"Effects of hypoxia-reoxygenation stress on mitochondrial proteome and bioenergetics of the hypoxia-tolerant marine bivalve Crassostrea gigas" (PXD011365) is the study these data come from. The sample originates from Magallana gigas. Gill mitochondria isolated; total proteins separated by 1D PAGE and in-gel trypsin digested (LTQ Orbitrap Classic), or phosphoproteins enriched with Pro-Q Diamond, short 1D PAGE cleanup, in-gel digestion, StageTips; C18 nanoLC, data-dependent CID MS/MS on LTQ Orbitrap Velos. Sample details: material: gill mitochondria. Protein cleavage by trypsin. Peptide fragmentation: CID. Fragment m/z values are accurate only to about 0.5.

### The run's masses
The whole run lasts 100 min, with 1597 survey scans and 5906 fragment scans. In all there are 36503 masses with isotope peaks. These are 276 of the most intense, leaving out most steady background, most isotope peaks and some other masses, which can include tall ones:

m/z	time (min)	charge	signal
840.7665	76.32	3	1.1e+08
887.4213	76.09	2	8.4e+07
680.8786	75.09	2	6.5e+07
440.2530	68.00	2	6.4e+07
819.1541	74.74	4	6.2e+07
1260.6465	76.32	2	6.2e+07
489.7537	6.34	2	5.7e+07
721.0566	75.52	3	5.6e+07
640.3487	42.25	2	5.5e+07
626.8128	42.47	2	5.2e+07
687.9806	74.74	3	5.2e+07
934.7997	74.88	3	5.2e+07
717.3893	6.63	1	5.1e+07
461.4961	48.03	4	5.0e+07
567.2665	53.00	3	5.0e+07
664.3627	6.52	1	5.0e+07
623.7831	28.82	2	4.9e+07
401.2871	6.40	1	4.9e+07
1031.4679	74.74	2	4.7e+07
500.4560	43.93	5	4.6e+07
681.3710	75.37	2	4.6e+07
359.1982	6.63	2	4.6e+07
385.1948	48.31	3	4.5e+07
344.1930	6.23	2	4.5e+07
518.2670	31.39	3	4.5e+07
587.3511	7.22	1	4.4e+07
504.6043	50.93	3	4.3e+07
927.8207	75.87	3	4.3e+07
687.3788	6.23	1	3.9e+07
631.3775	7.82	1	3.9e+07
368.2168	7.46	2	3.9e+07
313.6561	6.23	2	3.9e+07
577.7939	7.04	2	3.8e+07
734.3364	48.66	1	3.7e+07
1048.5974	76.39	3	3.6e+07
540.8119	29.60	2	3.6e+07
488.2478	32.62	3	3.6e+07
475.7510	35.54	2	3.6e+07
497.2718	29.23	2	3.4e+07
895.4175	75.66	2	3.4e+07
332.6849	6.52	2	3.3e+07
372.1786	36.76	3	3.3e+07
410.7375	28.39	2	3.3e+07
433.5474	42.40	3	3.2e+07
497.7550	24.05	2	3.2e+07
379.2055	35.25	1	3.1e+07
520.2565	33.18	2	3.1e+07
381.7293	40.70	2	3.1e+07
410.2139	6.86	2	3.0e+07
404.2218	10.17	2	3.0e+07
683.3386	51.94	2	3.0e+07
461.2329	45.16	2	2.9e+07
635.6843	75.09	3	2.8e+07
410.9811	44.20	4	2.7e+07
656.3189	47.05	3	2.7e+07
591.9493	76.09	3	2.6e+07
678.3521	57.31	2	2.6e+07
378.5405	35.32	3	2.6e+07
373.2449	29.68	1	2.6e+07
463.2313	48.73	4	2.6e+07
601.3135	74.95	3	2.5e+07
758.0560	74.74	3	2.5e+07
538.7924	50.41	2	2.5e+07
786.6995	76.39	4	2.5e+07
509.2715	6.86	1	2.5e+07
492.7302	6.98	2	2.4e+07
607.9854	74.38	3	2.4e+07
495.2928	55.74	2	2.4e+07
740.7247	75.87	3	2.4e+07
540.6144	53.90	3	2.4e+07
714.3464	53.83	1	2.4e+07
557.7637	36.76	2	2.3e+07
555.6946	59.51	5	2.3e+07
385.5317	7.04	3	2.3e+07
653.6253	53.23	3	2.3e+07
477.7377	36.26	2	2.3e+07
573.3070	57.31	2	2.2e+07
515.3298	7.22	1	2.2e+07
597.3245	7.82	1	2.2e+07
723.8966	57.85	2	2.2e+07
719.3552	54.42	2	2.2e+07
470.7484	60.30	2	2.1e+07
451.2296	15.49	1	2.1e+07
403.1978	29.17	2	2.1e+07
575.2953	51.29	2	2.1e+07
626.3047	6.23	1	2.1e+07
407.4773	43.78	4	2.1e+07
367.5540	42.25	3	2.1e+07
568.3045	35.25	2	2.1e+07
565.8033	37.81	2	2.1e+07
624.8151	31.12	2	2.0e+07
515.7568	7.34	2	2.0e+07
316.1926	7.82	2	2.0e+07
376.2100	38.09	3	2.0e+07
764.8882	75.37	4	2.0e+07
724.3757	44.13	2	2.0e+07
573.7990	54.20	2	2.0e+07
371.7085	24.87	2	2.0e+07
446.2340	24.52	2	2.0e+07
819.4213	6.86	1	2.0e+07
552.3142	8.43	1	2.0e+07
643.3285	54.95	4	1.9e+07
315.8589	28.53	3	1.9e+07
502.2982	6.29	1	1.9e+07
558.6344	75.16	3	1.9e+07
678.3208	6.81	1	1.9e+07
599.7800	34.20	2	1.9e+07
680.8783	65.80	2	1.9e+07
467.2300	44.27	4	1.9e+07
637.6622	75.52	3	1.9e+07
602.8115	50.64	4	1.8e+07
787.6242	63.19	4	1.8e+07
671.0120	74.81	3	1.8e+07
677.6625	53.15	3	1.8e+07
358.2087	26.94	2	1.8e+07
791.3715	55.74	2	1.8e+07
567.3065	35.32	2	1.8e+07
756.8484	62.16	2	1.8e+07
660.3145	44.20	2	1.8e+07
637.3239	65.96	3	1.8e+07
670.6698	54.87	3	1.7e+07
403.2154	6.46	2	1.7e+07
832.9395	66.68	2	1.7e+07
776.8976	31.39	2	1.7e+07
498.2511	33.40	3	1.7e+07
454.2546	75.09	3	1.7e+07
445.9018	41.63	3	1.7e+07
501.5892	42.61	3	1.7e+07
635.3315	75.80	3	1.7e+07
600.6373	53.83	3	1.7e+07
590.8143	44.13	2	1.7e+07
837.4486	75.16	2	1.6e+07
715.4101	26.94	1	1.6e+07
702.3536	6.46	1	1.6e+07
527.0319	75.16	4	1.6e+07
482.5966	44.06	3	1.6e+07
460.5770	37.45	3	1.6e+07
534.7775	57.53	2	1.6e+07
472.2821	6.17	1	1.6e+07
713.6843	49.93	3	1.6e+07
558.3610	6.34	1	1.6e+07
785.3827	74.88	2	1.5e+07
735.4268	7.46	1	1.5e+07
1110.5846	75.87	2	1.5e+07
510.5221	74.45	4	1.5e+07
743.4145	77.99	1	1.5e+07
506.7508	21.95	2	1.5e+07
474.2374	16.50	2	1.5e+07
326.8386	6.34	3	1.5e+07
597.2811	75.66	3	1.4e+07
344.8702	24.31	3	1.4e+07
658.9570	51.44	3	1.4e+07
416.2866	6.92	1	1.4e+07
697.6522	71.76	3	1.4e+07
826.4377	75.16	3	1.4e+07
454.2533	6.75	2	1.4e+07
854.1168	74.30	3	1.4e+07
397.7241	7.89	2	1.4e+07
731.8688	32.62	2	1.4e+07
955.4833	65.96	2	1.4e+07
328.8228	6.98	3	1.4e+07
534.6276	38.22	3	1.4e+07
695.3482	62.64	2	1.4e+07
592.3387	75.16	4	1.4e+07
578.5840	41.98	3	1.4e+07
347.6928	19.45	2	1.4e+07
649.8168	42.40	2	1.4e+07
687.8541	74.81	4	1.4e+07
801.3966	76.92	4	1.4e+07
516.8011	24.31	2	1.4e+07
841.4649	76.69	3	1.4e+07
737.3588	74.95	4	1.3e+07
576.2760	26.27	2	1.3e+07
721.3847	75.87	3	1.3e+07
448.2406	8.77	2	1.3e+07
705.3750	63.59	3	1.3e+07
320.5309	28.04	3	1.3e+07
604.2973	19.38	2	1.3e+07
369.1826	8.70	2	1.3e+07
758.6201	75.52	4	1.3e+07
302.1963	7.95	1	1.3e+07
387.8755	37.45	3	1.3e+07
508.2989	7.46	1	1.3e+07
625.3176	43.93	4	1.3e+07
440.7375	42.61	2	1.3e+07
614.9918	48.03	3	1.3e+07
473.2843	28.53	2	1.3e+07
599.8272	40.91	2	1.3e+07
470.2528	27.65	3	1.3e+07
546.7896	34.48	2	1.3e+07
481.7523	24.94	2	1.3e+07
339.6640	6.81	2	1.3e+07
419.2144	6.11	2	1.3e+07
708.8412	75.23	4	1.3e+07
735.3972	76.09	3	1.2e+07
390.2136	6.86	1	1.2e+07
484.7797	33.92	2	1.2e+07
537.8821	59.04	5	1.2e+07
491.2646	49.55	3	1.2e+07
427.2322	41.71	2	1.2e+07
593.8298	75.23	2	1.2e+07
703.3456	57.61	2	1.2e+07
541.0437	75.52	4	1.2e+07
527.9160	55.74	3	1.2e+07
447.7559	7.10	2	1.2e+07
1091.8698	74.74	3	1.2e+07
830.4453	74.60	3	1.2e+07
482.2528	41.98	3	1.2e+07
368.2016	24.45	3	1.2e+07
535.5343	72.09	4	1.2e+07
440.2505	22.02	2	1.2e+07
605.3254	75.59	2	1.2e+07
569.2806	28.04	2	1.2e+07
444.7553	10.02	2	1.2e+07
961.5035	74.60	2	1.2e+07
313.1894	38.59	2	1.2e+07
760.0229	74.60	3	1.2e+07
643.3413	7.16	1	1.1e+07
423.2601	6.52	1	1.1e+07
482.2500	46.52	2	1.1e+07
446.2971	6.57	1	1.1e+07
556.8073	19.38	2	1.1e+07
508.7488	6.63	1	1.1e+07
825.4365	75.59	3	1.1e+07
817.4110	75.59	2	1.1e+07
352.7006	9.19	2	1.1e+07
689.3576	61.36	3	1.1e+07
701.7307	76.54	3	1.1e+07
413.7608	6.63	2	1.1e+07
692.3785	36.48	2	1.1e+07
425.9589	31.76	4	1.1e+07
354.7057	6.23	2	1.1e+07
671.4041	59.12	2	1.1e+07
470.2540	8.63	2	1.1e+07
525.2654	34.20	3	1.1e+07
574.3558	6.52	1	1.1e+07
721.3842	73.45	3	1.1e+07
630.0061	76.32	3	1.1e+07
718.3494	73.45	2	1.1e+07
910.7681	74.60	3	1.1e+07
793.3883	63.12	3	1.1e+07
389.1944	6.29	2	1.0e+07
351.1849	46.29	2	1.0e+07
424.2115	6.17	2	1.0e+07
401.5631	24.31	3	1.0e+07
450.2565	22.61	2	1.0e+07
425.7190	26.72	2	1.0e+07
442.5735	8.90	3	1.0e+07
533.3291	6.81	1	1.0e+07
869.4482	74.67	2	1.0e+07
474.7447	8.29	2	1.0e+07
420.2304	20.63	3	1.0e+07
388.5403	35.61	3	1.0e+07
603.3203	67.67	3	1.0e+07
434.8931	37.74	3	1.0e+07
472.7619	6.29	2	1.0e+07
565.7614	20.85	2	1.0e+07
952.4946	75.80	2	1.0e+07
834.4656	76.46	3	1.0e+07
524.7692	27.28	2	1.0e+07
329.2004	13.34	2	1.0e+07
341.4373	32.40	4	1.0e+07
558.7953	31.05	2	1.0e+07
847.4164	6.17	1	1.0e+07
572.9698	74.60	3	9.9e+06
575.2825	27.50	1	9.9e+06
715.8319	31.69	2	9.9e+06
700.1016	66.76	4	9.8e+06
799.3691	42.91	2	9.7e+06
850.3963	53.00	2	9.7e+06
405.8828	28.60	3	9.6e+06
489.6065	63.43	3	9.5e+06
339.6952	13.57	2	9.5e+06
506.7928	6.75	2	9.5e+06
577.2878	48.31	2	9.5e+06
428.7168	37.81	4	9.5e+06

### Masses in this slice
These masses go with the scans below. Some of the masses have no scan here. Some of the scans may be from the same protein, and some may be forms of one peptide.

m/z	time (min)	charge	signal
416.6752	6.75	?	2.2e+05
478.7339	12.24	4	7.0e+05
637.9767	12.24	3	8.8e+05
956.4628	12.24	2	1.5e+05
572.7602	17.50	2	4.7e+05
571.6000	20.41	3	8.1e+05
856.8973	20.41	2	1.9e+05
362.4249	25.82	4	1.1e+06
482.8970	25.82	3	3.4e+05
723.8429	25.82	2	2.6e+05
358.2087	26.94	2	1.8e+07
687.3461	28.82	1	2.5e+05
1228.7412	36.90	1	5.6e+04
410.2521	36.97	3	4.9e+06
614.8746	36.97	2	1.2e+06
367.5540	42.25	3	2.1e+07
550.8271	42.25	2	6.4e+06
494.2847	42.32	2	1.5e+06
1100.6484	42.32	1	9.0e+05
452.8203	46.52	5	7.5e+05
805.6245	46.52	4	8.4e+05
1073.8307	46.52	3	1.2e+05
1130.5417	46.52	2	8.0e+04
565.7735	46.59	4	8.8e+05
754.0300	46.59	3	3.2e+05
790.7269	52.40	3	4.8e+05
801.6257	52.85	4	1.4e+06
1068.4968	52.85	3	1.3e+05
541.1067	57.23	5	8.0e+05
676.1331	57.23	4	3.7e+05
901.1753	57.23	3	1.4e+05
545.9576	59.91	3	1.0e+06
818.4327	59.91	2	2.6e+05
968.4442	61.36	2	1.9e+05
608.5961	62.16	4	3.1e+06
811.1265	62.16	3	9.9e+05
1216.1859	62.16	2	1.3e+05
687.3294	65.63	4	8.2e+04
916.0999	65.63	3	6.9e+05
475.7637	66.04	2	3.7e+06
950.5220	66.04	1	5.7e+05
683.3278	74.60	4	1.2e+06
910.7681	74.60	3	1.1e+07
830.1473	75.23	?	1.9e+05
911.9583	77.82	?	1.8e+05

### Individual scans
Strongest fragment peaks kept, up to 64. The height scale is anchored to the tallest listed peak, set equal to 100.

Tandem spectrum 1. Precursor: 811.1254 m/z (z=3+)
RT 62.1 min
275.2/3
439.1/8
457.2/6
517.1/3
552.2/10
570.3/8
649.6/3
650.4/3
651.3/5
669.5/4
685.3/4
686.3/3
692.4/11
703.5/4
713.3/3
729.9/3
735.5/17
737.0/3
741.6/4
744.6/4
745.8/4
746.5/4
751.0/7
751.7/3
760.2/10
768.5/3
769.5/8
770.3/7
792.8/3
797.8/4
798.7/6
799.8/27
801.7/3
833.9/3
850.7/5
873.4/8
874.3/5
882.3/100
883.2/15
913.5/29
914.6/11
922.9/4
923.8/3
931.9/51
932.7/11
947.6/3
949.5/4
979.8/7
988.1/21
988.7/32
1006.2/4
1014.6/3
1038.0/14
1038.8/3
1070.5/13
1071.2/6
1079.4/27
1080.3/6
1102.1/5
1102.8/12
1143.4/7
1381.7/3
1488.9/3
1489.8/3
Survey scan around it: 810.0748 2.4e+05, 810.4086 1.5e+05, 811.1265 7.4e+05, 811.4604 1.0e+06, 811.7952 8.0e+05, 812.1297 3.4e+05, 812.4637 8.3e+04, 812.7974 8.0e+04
Peak labels: 275.2 is y2, 703.5 is y6, 913.5 is y8, 769.5 is y13++, 882.3 is y15++, 931.9 is y16++, 988.1 is y17++, 1038.0 is y18++, 692.4 is y18+++, 1102.1 is y19++, 735.5 is y19+++, 457.2 is b4, 570.3 is b5, 669.5 is b6, 1381.7 is b12, 760.2 is b13++, 1014.6 is b18++, 1079.4 is b19++, 552.2 is b5-H2O, 799.8 is b14-H2O++ or b14-NH3++, 1070.5 is b19-NH3++ or b19-H2O++, 914.6 is y8 isotope
Suggested sequence: EVEVIVPKPYLNHPLSVIEQK, probability 99%
Source protein: Uncharacterized protein (CGI_10028568, K1Q359, Magallana gigas)

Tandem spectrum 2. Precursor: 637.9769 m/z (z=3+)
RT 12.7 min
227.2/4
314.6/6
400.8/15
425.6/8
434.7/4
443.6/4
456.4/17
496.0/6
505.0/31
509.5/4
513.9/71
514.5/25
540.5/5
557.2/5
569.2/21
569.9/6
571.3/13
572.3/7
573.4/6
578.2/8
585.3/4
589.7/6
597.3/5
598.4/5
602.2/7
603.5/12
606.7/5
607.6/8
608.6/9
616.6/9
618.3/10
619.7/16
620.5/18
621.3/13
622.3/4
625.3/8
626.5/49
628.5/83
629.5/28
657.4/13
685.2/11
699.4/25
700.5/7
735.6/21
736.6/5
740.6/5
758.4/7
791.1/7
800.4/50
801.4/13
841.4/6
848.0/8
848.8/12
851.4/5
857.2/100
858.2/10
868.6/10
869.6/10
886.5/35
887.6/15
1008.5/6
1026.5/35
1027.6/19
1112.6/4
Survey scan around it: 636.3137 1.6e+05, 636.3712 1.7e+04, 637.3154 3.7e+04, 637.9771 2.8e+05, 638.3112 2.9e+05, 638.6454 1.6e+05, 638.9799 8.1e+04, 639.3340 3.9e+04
Peak labels: 571.3 is y5, 699.4 is y7, 800.4 is y8, 400.8 is y8++, 1026.5 is y10, 513.9 is y10++, 685.2 is y13++, 735.6 is y14++, 857.2 is y16++, 657.4 is b6, 758.4 is b7, 886.5 is b8, 1112.6 is b10, 607.6 is b11++, 1008.5 is y10-H2O, 505.0 is y10-H2O++, 848.0 is y16-H2O++, 868.6 is b8-H2O, 598.4 is b11-H2O++, 456.4 is y4 or y9-H2O++, 628.5 is y12++ or y6, 869.6 is b17++ or b8-NH3, 700.5 is y7 isotope, 801.4 is y8 isotope, 887.6 is b8 isotope, 1027.6 is y10 isotope
Suggested sequence: AKNETLTQPETAGDSHGR, probability 99%
Source protein: Uncharacterized protein (CGI_10028568, K1Q359, Magallana gigas)

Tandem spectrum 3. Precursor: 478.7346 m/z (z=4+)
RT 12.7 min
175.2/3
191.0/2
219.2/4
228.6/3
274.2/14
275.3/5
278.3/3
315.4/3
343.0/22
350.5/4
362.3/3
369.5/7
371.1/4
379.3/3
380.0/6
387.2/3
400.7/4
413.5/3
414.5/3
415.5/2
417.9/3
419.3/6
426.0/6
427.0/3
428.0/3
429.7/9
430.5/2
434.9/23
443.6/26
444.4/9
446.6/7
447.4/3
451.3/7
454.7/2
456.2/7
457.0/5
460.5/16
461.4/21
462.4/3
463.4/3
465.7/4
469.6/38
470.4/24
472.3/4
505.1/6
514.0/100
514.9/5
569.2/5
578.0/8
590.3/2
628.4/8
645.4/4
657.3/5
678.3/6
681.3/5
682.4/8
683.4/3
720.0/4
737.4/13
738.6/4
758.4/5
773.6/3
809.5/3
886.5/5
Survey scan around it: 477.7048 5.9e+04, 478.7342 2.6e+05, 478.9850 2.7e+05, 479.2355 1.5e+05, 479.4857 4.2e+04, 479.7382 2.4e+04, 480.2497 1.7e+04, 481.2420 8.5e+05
Peak labels: 175.2 is y1, 369.5 is y3, 628.4 is y6, 514.0 is y10++, 343.0 is y10+++, 578.0 is y11++, 443.6 is b4, 886.5 is b8, 434.9 is b8-H2O++
Suggested sequence: AKNETLTQPETAGDSHGR, probability 99%
Source protein: Uncharacterized protein (CGI_10028568, K1Q359, Magallana gigas)

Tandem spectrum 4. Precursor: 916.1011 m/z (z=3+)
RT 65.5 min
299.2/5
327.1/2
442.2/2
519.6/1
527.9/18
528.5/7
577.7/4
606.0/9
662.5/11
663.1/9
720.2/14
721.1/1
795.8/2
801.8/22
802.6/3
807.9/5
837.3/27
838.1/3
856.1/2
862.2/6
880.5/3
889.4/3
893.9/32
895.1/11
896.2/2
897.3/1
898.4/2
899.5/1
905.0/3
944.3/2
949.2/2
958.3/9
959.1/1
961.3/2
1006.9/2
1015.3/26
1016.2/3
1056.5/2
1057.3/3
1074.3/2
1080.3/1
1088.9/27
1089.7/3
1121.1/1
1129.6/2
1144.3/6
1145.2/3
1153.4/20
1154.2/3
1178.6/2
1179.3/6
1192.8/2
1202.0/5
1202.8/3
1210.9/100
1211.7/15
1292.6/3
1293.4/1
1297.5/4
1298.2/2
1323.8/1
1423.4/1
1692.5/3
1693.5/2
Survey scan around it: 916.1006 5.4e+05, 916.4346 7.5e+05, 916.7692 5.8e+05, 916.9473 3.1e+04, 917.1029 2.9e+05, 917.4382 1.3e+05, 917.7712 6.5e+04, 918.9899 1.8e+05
Peak labels: 527.9 is y9++, 577.7 is y10++, 606.0 is y11++, 1323.8 is y12, 662.5 is y12++, 720.2 is y13++, 801.8 is y14++, 837.3 is y15++, 893.9 is y16++, 958.3 is y17++, 1015.3 is y18++, 1088.9 is y19++, 1210.9 is y21++, 1292.6 is y22++, 327.1 is b2, 949.2 is y17-H2O++, 1056.5 is b8-H2O, 1057.3 is b8-NH3, 299.2 is a2, 1153.4 is y20++ or y10
Suggested sequence: YYDEM[Oxidation]NELAYDLGVPNRVVQADR, probability 99%
Source protein: ATP synthase F(0) complex subunit e, mitochondrial (CGI_10028023, K1REP0, Magallana gigas)

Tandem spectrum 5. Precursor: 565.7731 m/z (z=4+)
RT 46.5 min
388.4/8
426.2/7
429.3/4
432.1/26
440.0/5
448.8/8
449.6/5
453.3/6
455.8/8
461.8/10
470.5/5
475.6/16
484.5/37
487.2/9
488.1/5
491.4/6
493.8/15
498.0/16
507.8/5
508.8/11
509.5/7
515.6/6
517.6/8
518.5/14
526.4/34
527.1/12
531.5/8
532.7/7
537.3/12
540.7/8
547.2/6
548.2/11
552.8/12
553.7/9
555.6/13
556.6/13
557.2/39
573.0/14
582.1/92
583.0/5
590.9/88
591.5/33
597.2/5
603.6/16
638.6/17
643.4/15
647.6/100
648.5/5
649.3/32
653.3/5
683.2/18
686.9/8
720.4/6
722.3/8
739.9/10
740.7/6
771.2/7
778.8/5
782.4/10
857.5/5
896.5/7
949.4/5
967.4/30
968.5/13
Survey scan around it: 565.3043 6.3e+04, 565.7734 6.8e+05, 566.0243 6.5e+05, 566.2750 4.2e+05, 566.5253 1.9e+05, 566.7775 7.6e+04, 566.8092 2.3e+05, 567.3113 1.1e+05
Peak labels: 491.4 is y4, 720.4 is y6, 857.5 is y7, 498.0 is y8++, 526.4 is y9++, 590.9 is y10++, 647.6 is y11++, 432.1 is y11+++, 683.2 is y12++, 455.8 is y12+++, 739.9 is y13++, 493.8 is y13+++, 603.6 is y16+++, 649.3 is y17+++, 453.3 is b4, 653.3 is b6, 782.4 is b7, 896.5 is b8, 967.4 is b9, 484.5 is b9++, 548.2 is b15+++, 968.5 is b9 isotope
Suggested sequence: DSIHSIENAIEGHHTQTTNR, probability 99%
Source protein: Uncharacterized protein (CGI_10028568, K1Q359, Magallana gigas)

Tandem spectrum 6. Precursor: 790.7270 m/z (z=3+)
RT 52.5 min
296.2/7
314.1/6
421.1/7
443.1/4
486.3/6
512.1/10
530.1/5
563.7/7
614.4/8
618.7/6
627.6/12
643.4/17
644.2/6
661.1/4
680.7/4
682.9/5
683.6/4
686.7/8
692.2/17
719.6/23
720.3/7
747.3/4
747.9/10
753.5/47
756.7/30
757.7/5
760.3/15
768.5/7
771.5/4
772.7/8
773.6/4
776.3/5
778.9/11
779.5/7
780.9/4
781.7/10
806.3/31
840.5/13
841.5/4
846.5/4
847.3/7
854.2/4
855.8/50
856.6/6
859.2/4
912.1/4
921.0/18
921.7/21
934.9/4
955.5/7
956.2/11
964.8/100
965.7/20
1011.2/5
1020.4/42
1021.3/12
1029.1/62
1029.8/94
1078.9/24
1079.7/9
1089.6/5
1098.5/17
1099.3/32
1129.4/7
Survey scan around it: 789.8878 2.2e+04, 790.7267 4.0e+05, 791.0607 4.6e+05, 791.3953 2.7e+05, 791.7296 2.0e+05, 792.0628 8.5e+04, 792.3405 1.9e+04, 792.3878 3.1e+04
Peak labels: 486.3 is y4, 840.5 is y7, 627.6 is y10++, 692.2 is y11++, 806.3 is y13++, 855.8 is y14++, 921.0 is y15++, 964.8 is y16++, 1029.1 is y17++, 1078.9 is y18++, 719.6 is y18+++, 753.5 is y19+++, 314.1 is b3, 443.1 is b4, 661.1 is b6, 760.3 is b7, 1098.5 is b19++, 296.2 is b3-H2O, 512.1 is b5-H2O, 643.4 is y16+++ or b6-H2O, 756.7 is y12++ or b13-H2O++, 841.5 is y7 isotope
Suggested sequence: [Acetyl]-ATVESMVVEEQREPEKPVDR, probability 99%
Source protein: Histone deacetylase complex subunit SAP18 (CGI_10022453, K1QH12, Magallana gigas)

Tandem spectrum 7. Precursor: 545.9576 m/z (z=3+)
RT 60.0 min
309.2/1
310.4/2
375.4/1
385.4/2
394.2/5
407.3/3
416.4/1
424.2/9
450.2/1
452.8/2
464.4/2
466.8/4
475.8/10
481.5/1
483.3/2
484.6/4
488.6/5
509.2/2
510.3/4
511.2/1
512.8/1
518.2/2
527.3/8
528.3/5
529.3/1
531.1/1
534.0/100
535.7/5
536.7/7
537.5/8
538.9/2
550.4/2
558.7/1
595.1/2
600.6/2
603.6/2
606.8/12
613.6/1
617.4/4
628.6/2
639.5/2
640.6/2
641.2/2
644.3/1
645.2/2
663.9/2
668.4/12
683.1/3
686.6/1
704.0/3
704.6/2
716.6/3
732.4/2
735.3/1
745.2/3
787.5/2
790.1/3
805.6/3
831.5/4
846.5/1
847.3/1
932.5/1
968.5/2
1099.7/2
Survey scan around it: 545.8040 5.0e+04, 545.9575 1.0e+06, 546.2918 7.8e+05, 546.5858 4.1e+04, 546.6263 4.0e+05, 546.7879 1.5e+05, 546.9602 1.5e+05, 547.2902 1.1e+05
Peak labels: 424.2 is y3, 537.5 is y4, 668.4 is y5, 831.5 is y6, 466.8 is y7++, 510.3 is y8++, 617.4 is b6, 805.6 is b8, 663.9 is b12++, 787.5 is b8-H2O, 475.8 is b9-H2O++, 606.8 is b11++ or y10-H2O++
Suggested sequence: HGVIPLSTYMLNYK, probability 99%
Source protein: Large ribosomal subunit protein eL21 (A0A8W8L8N9, Magallana gigas)

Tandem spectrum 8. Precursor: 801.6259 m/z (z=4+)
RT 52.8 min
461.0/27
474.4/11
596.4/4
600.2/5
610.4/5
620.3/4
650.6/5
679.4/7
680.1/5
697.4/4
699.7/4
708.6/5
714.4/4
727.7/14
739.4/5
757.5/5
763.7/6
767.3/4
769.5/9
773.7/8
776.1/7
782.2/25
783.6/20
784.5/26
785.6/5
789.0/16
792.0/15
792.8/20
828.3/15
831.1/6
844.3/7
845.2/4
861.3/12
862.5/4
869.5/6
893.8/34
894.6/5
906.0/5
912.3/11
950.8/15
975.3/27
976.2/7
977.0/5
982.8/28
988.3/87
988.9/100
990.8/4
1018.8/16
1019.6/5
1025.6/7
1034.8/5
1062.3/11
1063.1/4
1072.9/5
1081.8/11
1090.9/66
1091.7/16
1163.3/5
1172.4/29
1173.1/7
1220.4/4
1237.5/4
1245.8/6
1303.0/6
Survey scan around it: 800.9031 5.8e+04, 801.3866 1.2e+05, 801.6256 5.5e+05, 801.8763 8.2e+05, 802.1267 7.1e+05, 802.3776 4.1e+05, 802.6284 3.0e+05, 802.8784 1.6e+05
Peak labels: 792.8 is y7, 461.0 is y8++, 763.7 is y13++, 828.3 is y14++, 893.8 is y15++, 975.3 is y16++, 1018.8 is y17++, 1062.3 is y18++, 1090.9 is y19++, 727.7 is y19+++, 1172.4 is y20++, 782.2 is y20+++, 1245.8 is y21++, 1303.0 is y22++, 988.3 is y25+++, 714.4 is b6, 861.3 is b7, 697.4 is b6-NH3, 1081.8 is y19-H2O++ or b9, 862.5 is b7 isotope
Suggested sequence: LQNDENFYGSSYMEQQAYDKPVHLAQK, probability 99%
Source protein: Uncharacterized protein (CGI_10028568, K1Q359, Magallana gigas)

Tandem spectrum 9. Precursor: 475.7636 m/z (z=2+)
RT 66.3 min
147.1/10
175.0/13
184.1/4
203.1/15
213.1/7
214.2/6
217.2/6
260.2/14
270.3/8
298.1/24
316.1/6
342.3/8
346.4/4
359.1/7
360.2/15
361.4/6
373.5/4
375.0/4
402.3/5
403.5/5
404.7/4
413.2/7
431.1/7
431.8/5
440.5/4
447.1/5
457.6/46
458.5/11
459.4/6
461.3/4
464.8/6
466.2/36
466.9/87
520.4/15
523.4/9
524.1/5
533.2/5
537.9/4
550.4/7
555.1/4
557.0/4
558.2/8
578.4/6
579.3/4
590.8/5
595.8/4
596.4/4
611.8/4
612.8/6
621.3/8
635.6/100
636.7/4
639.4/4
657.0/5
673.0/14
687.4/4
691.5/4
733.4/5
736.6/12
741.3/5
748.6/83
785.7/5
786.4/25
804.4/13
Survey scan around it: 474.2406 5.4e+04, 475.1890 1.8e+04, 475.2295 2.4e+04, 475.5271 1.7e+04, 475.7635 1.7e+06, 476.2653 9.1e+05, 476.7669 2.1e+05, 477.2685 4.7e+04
Peak labels: 147.1 is y1, 260.2 is y2, 373.5 is y3, 520.4 is y4, 635.6 is y5, 748.6 is y6, 203.1 is b2, 316.1 is b3, 431.1 is b4, 578.4 is b5, 804.4 is b7, 298.1 is b3-H2O, 413.2 is b4-H2O, 786.4 is b7-H2O, 175.0 is a2, 466.9 is prec-H2O++, 636.7 is y5 isotope
Suggested sequence: DSLDFILK, probability 99%
Source protein: Uncharacterized protein (CGI_10028568, K1Q359, Magallana gigas)

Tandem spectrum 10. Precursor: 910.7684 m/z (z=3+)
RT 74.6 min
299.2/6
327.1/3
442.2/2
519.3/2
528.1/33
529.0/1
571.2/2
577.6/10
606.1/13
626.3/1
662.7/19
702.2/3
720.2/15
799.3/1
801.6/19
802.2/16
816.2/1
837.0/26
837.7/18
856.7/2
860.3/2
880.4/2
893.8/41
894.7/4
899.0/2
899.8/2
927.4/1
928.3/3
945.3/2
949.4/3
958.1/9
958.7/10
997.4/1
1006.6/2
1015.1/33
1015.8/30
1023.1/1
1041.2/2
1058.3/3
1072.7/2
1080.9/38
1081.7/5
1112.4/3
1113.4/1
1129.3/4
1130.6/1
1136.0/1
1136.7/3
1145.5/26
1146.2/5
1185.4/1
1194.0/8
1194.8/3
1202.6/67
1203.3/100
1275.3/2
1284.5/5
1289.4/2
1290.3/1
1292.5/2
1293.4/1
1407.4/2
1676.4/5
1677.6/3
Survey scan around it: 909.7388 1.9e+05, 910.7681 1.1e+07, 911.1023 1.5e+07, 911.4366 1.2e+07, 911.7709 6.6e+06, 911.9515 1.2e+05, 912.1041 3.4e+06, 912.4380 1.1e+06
Compared with scan 4, this peptide measures about 16.00 Da lighter. Shared peaks include that scan's y11++, y12++, y13++, y14++, y15++, y16++, y17++ and y18++. Shifted by that mass, divided by the ion's charge: that scan's y19++ to 1080.9, y21++ to 1202.6, y22++ to 1284.5.
Peak labels: 528.1 is y9++, 577.6 is y10++, 606.1 is y11++, 662.7 is y12++, 720.2 is y13++, 801.6 is y14++, 837.0 is y15++, 893.8 is y16++, 958.1 is y17++, 1015.1 is y18++, 1080.9 is y19++, 1145.5 is y20++, 1202.6 is y21++, 1284.5 is y22++, 856.7 is y22+++, 327.1 is b2, 442.2 is b3, 571.2 is b4, 702.2 is b5, 945.3 is b7, 1058.3 is b8, 1129.3 is b9, 1292.5 is b10, 928.3 is b7-NH3, 299.2 is a2, 1194.0 is y21-H2O++ or y21-NH3++, 1293.4 is b10 isotope
Suggested sequence: YYDEMNELAYDLGVPNRVVQADR, probability 99%
Source protein: ATP synthase F(0) complex subunit e, mitochondrial (CGI_10028023, K1REP0, Magallana gigas)

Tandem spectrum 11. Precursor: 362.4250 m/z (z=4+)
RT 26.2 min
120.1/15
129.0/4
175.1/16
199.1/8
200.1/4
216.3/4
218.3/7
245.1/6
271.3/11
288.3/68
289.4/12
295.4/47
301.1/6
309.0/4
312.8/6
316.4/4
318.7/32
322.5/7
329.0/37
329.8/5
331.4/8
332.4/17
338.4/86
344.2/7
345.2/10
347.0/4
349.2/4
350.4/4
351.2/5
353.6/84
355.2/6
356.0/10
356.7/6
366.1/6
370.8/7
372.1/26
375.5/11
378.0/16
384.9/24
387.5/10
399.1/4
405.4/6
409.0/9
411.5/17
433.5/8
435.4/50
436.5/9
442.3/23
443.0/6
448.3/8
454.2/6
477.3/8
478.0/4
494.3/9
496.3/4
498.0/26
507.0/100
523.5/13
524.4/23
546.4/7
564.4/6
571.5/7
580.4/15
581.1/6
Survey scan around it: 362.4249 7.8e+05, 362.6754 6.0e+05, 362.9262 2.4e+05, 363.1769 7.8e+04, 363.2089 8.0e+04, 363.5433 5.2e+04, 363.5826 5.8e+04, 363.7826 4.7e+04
Peak labels: 175.1 is y1, 288.3 is y2, 435.4 is y3, 564.4 is y4, 409.0 is y6++, 318.7 is y7+++, 411.5 is y9+++, 216.3 is b2, 494.3 is b4, 384.9 is b6++, 442.3 is b7++, 295.4 is b7+++, 507.0 is b8++, 338.4 is b8+++, 580.4 is b9++, 387.5 is b9+++, 271.3 is y2-NH3, 546.4 is y4-H2O, 498.0 is b8-H2O++, 477.3 is y7++ or b4-NH3, 120.1 is F immonium, 436.5 is y3 isotope
Suggested sequence: SKYDHHDEFLR, probability 99%
Source protein: Uncharacterized protein (CGI_10028568, K1Q359, Magallana gigas)

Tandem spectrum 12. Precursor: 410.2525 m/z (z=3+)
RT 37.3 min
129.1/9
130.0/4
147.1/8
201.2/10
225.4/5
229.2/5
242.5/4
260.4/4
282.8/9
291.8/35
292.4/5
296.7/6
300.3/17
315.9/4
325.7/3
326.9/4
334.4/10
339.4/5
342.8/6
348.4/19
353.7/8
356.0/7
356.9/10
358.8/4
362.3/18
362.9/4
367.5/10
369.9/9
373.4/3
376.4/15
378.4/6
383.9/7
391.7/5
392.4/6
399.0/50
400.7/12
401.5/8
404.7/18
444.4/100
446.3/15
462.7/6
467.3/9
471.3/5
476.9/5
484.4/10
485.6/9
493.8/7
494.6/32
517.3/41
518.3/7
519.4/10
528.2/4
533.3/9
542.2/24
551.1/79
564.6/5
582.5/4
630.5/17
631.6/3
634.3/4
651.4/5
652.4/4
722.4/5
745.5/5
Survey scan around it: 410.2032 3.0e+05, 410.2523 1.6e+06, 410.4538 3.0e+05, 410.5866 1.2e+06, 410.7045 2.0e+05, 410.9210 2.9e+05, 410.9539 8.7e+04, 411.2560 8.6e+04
Peak labels: 147.1 is y1, 260.4 is y2, 446.3 is y3, 517.3 is y4, 630.5 is y5, 315.9 is y5++, 745.5 is y6, 373.4 is y6++, 494.6 is y8++, 551.1 is y9++, 484.4 is b4, 300.3 is b5++, 356.9 is b6++, 392.4 is b7++, 129.1 is y1-H2O, 467.3 is b4-NH3, 404.7 is prec-H2O+++, 518.3 is y4 isotope, 631.6 is y5 isotope
Suggested sequence: KINKDIAWLK, probability 99%
Source protein: ATP synthase F(0) complex subunit e, mitochondrial (CGI_10028023, K1REP0, Magallana gigas)

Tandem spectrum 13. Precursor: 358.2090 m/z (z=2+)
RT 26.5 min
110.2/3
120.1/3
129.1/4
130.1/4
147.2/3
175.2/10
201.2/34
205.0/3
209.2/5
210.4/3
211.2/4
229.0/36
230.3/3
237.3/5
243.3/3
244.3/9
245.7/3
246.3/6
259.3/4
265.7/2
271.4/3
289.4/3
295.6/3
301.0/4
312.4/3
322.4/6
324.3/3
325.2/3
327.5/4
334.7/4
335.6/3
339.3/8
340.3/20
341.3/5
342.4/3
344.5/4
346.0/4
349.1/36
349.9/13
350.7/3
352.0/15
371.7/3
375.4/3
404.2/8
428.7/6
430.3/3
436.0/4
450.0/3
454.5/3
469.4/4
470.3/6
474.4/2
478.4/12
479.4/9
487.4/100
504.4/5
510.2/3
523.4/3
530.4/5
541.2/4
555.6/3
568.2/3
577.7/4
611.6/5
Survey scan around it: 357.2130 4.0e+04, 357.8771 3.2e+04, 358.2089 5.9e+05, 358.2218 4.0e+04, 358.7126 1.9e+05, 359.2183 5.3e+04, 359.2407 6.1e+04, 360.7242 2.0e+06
Peak labels: no ion series assigned
Suggested sequence: no confident match

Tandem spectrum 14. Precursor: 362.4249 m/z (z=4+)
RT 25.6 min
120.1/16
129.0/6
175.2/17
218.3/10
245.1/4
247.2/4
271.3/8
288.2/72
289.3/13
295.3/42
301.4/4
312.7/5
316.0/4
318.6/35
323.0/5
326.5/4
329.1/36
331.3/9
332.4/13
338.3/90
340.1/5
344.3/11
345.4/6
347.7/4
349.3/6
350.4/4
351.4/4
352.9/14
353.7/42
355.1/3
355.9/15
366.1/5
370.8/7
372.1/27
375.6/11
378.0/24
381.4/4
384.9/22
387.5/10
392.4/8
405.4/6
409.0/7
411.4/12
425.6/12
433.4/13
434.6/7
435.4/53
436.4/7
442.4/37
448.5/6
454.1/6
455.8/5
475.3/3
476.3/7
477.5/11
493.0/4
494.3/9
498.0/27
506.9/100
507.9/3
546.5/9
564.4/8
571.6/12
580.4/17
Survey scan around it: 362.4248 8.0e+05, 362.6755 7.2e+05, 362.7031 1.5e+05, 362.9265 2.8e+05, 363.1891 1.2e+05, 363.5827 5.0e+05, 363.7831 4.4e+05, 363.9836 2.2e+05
Same precursor as scan 11. The peaks in common include that scan's b9+++, y1, y2, y3, y4, y6++, y7+++ and y9+++.
Peak labels: 175.2 is y1, 288.2 is y2, 435.4 is y3, 218.3 is y3++, 564.4 is y4, 409.0 is y6++, 477.5 is y7++, 318.6 is y7+++, 411.4 is y9+++, 494.3 is b4, 384.9 is b6++, 442.4 is b7++, 295.3 is b7+++, 506.9 is b8++, 338.3 is b8+++, 580.4 is b9++, 387.5 is b9+++, 546.5 is y4-H2O, 476.3 is b4-H2O, 433.4 is b7-H2O++, 498.0 is b8-H2O++, 120.1 is F immonium, 436.4 is y3 isotope
Suggested sequence: SKYDHHDEFLR, probability 99%
Source protein: Uncharacterized protein (CGI_10028568, K1Q359, Magallana gigas)

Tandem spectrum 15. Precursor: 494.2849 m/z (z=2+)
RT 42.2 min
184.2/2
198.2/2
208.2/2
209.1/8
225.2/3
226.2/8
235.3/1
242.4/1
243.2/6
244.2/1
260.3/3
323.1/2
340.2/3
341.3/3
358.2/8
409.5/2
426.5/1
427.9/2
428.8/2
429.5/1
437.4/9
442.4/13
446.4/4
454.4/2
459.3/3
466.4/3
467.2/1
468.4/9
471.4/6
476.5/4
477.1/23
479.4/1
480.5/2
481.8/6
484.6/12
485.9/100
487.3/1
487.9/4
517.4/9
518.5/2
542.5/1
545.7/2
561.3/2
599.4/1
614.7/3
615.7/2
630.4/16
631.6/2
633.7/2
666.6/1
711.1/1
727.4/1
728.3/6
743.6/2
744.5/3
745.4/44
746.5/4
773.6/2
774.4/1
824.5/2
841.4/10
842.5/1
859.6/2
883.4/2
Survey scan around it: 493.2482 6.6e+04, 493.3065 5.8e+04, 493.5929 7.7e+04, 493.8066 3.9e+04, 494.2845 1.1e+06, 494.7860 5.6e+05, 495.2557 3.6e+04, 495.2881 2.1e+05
Against scan 12, this peptide measures about 241.18 Da lighter. The peaks in common include that scan's y2, y3, y4, y5 and y6.
Peak labels: 260.3 is y2, 446.4 is y3, 517.4 is y4, 630.4 is y5, 745.4 is y6, 437.4 is y7++, 358.2 is b3, 471.4 is b4, 728.3 is b6, 841.4 is b7, 225.2 is b2-H2O, 226.2 is b2-NH3, 340.2 is b3-H2O, 518.5 is y4 isotope, 631.6 is y5 isotope, 746.5 is y6 isotope, 842.5 is b7 isotope
Suggested sequence: NKDIAWLK, probability 99%
Source protein: ATP synthase F(0) complex subunit e, mitochondrial (CGI_10028023, K1REP0, Magallana gigas)

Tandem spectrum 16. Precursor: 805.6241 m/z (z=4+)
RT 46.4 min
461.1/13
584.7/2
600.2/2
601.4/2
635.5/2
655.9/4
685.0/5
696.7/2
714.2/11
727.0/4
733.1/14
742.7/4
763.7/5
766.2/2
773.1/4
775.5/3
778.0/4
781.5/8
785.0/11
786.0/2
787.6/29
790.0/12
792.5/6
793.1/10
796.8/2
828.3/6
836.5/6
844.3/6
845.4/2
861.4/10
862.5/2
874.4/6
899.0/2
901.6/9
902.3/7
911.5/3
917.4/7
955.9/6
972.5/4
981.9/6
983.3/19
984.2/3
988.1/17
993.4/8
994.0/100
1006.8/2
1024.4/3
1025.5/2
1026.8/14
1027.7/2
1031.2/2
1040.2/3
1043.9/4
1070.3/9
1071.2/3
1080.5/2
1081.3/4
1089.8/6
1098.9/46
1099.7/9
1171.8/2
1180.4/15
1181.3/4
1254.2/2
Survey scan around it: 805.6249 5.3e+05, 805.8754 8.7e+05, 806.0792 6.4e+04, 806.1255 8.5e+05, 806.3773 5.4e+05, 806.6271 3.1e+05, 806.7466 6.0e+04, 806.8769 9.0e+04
Compared with scan 8, this peptide measures about 15.99 Da heavier. Recurring here: that scan's b6, b7, y7 and y8++. Shifted by that mass, divided by the ion's charge: that scan's y15++ to 901.6, y16++ to 983.3, y17++ to 1026.8, y18++ to 1070.3, y19++ to 1098.9.
Peak labels: 792.5 is y7, 461.1 is y8++, 901.6 is y15++, 983.3 is y16++, 1026.8 is y17++, 1070.3 is y18++, 1098.9 is y19++, 733.1 is y19+++, 1180.4 is y20++, 600.2 is b5, 714.2 is b6, 861.4 is b7, 1024.4 is b8, 1081.3 is b9, 844.3 is b7-NH3, 845.4 is b7-NH3 isotope, 862.5 is b7 isotope, 1025.5 is b8 isotope
Suggested sequence: LQNDENFYGSSYM[Oxidation]EQQAYDKPVHLAQK, probability 99%
Source protein: Uncharacterized protein (CGI_10028568, K1Q359, Magallana gigas)

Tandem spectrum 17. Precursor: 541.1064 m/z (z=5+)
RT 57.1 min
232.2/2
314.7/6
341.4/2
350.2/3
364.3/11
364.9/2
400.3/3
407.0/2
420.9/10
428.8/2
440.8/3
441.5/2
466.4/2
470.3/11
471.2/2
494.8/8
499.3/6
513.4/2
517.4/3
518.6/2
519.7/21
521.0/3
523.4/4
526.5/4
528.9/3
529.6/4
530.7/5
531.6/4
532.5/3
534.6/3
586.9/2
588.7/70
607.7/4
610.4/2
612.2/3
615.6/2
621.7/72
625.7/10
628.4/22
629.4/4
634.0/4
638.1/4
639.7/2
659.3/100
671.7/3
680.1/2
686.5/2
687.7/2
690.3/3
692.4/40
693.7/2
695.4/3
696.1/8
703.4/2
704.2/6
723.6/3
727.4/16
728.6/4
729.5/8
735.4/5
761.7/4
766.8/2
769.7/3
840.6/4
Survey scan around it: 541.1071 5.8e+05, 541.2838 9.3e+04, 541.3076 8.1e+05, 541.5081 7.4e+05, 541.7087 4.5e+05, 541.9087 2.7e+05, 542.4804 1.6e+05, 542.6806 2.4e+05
Compared with scan 1, the neutral mass is about 270.14 Da heavier. The peaks in common include scan 1's y18+++. Shifted by that mass: that scan's b4 to 727.4 (b6 here), b5 to 840.6 (b7 here).
Peak labels: 517.4 is y4, 588.7 is y15+++, 621.7 is y16+++, 659.3 is y17+++, 692.4 is y18+++, 400.3 is b3, 628.4 is b5, 727.4 is b6, 364.3 is b6++, 840.6 is b7, 470.3 is b8++, 420.9 is b7++ or y11-H2O+++, 629.4 is b5 isotope
Suggested sequence: NREVEVIVPKPYLNHPLSVIEQK, probability 95%
Source protein: Uncharacterized protein (CGI_10028568, K1Q359, Magallana gigas)

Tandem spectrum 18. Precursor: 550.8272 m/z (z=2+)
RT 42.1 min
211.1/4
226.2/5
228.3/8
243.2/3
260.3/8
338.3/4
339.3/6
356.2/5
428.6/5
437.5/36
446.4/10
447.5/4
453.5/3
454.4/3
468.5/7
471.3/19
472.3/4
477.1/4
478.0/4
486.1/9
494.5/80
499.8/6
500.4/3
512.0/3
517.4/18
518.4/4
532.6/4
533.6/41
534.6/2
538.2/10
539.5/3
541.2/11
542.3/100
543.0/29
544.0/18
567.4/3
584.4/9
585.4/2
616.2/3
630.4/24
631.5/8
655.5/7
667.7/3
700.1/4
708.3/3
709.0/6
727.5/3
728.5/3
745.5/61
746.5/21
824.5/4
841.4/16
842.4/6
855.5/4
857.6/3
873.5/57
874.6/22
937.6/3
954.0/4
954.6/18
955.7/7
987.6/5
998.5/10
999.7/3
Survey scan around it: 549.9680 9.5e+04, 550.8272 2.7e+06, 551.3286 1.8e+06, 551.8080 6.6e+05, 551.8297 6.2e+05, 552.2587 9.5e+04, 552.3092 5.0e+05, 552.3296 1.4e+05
Relative to scan 15, the neutral mass is about 113.08 Da heavier. Recurring here: scan 15's y2, y3, y4, y5, y6 and y7++. Shifted by that mass: that scan's b3 to 471.3 (b4 here), b4 to 584.4 (b5 here), b6 to 841.4 (b7 here), b7 to 954.6 (b8 here).
Peak labels: 260.3 is y2, 446.4 is y3, 517.4 is y4, 630.4 is y5, 745.5 is y6, 873.5 is y7, 437.5 is y7++, 987.6 is y8, 494.5 is y8++, 228.3 is b2, 356.2 is b3, 471.3 is b4, 584.4 is b5, 655.5 is b6, 841.4 is b7, 954.6 is b8, 243.2 is y2-NH3, 500.4 is y4-NH3, 727.5 is y6-H2O, 855.5 is y7-H2O, 211.1 is b2-NH3, 338.3 is b3-H2O, 339.3 is b3-NH3, 454.4 is b4-NH3, 567.4 is b5-NH3, 824.5 is b7-NH3, 937.6 is b8-NH3, 472.3 is b4 isotope, 518.4 is y4 isotope, 585.4 is b5 isotope, 631.5 is y5 isotope, 746.5 is y6 isotope, 842.4 is b7 isotope, 874.6 is y7 isotope, 955.7 is b8 isotope
Suggested sequence: INKDIAWLK, probability 99%
Source protein: ATP synthase F(0) complex subunit e, mitochondrial (CGI_10028023, K1REP0, Magallana gigas)

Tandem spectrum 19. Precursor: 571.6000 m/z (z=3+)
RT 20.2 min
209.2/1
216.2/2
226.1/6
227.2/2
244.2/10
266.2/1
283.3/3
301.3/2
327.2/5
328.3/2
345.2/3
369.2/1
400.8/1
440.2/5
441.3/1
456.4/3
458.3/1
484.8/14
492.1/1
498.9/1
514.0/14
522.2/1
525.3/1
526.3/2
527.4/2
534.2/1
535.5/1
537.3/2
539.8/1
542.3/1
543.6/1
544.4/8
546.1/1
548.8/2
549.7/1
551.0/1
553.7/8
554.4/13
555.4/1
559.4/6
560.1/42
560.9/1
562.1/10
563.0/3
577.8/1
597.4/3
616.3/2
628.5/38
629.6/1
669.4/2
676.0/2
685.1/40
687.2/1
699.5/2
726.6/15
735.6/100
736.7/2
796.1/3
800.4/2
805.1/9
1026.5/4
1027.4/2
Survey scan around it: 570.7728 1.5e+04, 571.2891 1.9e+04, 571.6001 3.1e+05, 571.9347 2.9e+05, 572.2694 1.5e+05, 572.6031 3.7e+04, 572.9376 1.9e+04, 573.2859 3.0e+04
Compared with scan 2, the neutral mass is about 199.13 Da lighter. Shared peaks include scan 2's y8, y10, y10++, y13++ and y14++. Shifted by that mass: that scan's b7 to 559.4 (b5 here).
Peak labels: 456.4 is y4, 800.4 is y8, 1026.5 is y10, 514.0 is y10++, 685.1 is y13++, 735.6 is y14++, 244.2 is b2, 345.2 is b3, 559.4 is b5, 554.4 is y5-NH3, 726.6 is y14-H2O++, 484.8 is y14-H2O+++, 226.1 is b2-H2O, 327.2 is b3-H2O, 440.2 is b4-H2O, 628.5 is y6 or y12++, 441.3 is b4-H2O isotope, 555.4 is y5-NH3 isotope, 1027.4 is y10 isotope
Suggested sequence: NETLTQPETAGDSHGR, probability 99%
Source protein: Uncharacterized protein (CGI_10028568, K1Q359, Magallana gigas)

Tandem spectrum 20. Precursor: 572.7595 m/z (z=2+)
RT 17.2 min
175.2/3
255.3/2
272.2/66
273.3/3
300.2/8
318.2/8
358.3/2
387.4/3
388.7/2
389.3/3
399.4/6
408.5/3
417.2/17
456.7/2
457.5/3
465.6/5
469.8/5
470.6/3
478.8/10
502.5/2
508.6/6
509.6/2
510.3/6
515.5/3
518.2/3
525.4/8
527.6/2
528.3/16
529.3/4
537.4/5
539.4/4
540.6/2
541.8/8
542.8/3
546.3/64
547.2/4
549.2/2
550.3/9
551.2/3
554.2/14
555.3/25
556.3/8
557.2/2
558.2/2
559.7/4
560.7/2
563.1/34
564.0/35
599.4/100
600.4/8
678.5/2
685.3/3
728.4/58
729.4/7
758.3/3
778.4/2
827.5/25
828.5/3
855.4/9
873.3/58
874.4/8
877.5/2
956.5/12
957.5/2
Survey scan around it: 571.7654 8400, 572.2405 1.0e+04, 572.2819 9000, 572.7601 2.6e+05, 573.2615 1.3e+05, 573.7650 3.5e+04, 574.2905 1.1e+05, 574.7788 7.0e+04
Peak labels: no ion series assigned
Suggested sequence: no confident match

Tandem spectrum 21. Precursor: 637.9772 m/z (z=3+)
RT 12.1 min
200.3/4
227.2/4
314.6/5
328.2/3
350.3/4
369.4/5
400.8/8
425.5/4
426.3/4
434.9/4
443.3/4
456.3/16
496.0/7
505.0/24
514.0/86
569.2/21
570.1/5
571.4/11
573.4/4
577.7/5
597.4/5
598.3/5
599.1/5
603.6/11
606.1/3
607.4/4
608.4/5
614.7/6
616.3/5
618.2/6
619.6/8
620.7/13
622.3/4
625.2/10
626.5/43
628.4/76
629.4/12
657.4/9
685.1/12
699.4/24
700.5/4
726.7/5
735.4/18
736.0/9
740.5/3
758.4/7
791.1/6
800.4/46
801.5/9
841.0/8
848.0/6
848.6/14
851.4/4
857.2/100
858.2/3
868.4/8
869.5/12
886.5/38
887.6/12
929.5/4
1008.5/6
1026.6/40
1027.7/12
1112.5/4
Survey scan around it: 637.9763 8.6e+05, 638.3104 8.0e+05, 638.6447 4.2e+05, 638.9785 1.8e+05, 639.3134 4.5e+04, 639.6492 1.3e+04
Same neutral mass as scan 3, at another charge. The peaks in common include that scan's b4, b8 and y10++.
Peak labels: 456.3 is y4, 571.4 is y5, 699.4 is y7, 350.3 is y7++, 800.4 is y8, 400.8 is y8++, 929.5 is y9, 1026.6 is y10, 514.0 is y10++, 685.1 is y13++, 735.4 is y14++, 857.2 is y16++, 200.3 is b2, 443.3 is b4, 657.4 is b6, 758.4 is b7, 886.5 is b8, 1112.5 is b10, 607.4 is b11++, 841.0 is b16++, 1008.5 is y10-H2O, 505.0 is y10-H2O++, 740.5 is b7-H2O, 868.4 is b8-H2O, 628.4 is y6 or y12++, 869.5 is b17++ or b8-NH3, 700.5 is y7 isotope, 801.5 is y8 isotope, 887.6 is b8 isotope, 1027.7 is y10 isotope
Suggested sequence: AKNETLTQPETAGDSHGR, probability 99%
Source protein: Uncharacterized protein (CGI_10028568, K1Q359, Magallana gigas)

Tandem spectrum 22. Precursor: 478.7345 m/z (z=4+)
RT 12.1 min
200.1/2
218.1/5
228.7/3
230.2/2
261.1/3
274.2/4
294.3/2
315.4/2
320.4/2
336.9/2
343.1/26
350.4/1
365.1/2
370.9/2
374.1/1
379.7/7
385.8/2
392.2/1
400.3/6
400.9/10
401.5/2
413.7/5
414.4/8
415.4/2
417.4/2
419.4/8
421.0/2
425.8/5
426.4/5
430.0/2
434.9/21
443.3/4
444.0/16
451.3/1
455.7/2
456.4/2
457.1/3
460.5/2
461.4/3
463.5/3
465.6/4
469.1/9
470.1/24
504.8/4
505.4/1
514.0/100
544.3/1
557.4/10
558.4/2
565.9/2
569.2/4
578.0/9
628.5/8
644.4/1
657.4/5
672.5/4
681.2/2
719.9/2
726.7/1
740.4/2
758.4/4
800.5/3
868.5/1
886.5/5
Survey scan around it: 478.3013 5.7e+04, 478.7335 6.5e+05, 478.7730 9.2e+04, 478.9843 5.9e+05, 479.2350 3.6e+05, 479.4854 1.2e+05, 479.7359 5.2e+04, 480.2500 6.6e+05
Same neutral mass as scan 2, at another charge. The peaks in common include scan 2's b6, b7, b8, y8++ and y10++.
Peak labels: 228.7 is y4++, 400.9 is y8++, 514.0 is y10++, 343.1 is y10+++, 578.0 is y11++, 628.5 is y12++, 200.1 is b2, 443.3 is b4, 657.4 is b6, 758.4 is b7, 886.5 is b8, 444.0 is b8++, 740.4 is b7-H2O, 434.9 is b8-H2O++
Suggested sequence: AKNETLTQPETAGDSHGR, probability 99%
Source protein: Uncharacterized protein (CGI_10028568, K1Q359, Magallana gigas)

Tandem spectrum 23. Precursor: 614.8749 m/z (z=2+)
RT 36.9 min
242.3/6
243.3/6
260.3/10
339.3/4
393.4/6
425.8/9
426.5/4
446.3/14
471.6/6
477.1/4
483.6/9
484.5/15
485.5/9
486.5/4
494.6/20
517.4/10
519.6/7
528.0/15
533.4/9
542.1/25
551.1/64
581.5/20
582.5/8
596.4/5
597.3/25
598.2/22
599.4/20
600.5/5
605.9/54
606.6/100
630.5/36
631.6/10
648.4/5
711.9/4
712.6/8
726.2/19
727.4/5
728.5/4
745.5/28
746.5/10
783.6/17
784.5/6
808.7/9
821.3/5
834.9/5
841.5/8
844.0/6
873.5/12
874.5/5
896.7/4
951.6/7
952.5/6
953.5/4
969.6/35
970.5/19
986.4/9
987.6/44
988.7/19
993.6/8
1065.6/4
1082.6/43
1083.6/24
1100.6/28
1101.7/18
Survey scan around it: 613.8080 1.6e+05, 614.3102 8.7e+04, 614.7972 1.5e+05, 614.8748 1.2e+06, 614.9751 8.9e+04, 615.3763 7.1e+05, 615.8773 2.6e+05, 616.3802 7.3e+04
The same neutral mass as scan 12, in a different charge state and at about the same time. The peaks in common include scan 12's y2, y3, y4, y5, y6, y8++ and y9++.
Peak labels: 260.3 is y2, 446.3 is y3, 517.4 is y4, 630.5 is y5, 745.5 is y6, 873.5 is y7, 987.6 is y8, 494.6 is y8++, 1100.6 is y9, 551.1 is y9++, 599.4 is b5, 712.6 is b6, 783.6 is b7, 969.6 is b8, 1082.6 is b9, 243.3 is y2-NH3, 339.3 is b3-NH3, 581.5 is b5-H2O, 951.6 is b8-H2O, 1065.6 is b9-NH3, 605.9 is prec-H2O++, 582.5 is b5-H2O isotope, 600.5 is b5 isotope, 631.6 is y5 isotope, 746.5 is y6 isotope, 784.5 is b7 isotope, 874.5 is y7 isotope, 988.7 is y8 isotope, 1101.7 is y9 isotope
Suggested sequence: KINKDIAWLK, probability 99%
Source protein: ATP synthase F(0) complex subunit e, mitochondrial (CGI_10028023, K1REP0, Magallana gigas)

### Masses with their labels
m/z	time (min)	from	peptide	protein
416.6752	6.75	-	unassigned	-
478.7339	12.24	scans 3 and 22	AKNETLTQPETAGDSHGR	Uncharacterized protein (K1Q359)
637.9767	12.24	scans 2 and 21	AKNETLTQPETAGDSHGR	Uncharacterized protein (K1Q359)
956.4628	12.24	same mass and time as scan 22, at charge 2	AKNETLTQPETAGDSHGR	Uncharacterized protein (K1Q359)
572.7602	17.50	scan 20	unassigned	-
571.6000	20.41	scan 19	NETLTQPETAGDSHGR	Uncharacterized protein (K1Q359)
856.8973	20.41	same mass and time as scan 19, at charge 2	NETLTQPETAGDSHGR	Uncharacterized protein (K1Q359)
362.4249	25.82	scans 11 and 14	SKYDHHDEFLR	Uncharacterized protein (K1Q359)
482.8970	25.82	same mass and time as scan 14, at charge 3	SKYDHHDEFLR	Uncharacterized protein (K1Q359)
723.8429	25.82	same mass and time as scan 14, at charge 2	SKYDHHDEFLR	Uncharacterized protein (K1Q359)
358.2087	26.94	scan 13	unassigned	-
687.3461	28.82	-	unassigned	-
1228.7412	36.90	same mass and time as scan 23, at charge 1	KINKDIAWLK	ATP synthase F(0) complex subunit e, mitochondrial (K1REP0)
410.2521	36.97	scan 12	KINKDIAWLK	ATP synthase F(0) complex subunit e, mitochondrial (K1REP0)
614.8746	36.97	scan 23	KINKDIAWLK	ATP synthase F(0) complex subunit e, mitochondrial (K1REP0)
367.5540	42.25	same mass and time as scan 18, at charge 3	INKDIAWLK	ATP synthase F(0) complex subunit e, mitochondrial (K1REP0)
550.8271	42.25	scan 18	INKDIAWLK	ATP synthase F(0) complex subunit e, mitochondrial (K1REP0)
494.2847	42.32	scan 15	NKDIAWLK	ATP synthase F(0) complex subunit e, mitochondrial (K1REP0)
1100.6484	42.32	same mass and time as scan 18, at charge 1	INKDIAWLK	ATP synthase F(0) complex subunit e, mitochondrial (K1REP0)
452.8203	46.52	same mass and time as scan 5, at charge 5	DSIHSIENAIEGHHTQTTNR	Uncharacterized protein (K1Q359)
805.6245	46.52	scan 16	LQNDENFYGSSYM[Oxidation]EQQAYDKPVHLAQK	Uncharacterized protein (K1Q359)
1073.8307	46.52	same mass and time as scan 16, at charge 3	LQNDENFYGSSYM[Oxidation]EQQAYDKPVHLAQK	Uncharacterized protein (K1Q359)
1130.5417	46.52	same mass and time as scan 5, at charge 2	DSIHSIENAIEGHHTQTTNR	Uncharacterized protein (K1Q359)
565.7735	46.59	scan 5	DSIHSIENAIEGHHTQTTNR	Uncharacterized protein (K1Q359)
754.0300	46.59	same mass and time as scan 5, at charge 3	DSIHSIENAIEGHHTQTTNR	Uncharacterized protein (K1Q359)
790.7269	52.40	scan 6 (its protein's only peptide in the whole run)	[Acetyl]-ATVESMVVEEQREPEKPVDR	Histone deacetylase complex subunit SAP18 (K1QH12) (rests on one peptide)
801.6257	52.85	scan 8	LQNDENFYGSSYMEQQAYDKPVHLAQK	Uncharacterized protein (K1Q359)
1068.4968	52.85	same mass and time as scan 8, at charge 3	LQNDENFYGSSYMEQQAYDKPVHLAQK	Uncharacterized protein (K1Q359)
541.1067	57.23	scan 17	NREVEVIVPKPYLNHPLSVIEQK	Uncharacterized protein (K1Q359)
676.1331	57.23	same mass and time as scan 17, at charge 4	NREVEVIVPKPYLNHPLSVIEQK	Uncharacterized protein (K1Q359)
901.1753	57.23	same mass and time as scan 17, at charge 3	NREVEVIVPKPYLNHPLSVIEQK	Uncharacterized protein (K1Q359)
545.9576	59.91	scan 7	HGVIPLSTYMLNYK	Large ribosomal subunit protein eL21 (A0A8W8L8N9)
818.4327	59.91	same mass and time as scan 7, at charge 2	HGVIPLSTYMLNYK	Large ribosomal subunit protein eL21 (A0A8W8L8N9)
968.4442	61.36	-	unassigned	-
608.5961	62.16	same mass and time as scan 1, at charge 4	EVEVIVPKPYLNHPLSVIEQK	Uncharacterized protein (K1Q359)
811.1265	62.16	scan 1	EVEVIVPKPYLNHPLSVIEQK	Uncharacterized protein (K1Q359)
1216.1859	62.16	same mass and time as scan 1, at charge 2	EVEVIVPKPYLNHPLSVIEQK	Uncharacterized protein (K1Q359)
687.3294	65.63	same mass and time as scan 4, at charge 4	YYDEM[Oxidation]NELAYDLGVPNRVVQADR	ATP synthase F(0) complex subunit e, mitochondrial (K1REP0)
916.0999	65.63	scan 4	YYDEM[Oxidation]NELAYDLGVPNRVVQADR	ATP synthase F(0) complex subunit e, mitochondrial (K1REP0)
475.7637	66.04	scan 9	DSLDFILK	Uncharacterized protein (K1Q359)
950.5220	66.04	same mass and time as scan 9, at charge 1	DSLDFILK	Uncharacterized protein (K1Q359)
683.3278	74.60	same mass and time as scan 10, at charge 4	YYDEMNELAYDLGVPNRVVQADR	ATP synthase F(0) complex subunit e, mitochondrial (K1REP0)
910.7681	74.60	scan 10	YYDEMNELAYDLGVPNRVVQADR	ATP synthase F(0) complex subunit e, mitochondrial (K1REP0)
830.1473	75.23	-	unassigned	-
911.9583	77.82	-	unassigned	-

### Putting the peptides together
- Scans 1, 2, 3, 5, 8, 9, 11, 14, 16, 17, 19, 21 and 22: 8 peptides of Uncharacterized protein (CGI_10028568, K1Q359, Magallana gigas). These scans cover residues 14-40, 70-106, 110-132 and 135-154 of its 167 residues.
- Scans 4, 10, 12, 15, 18 and 23: 4 peptides of ATP synthase F(0) complex subunit e, mitochondrial (CGI_10028023, K1REP0, Magallana gigas). These scans cover residues 58-90 of its 101 residues.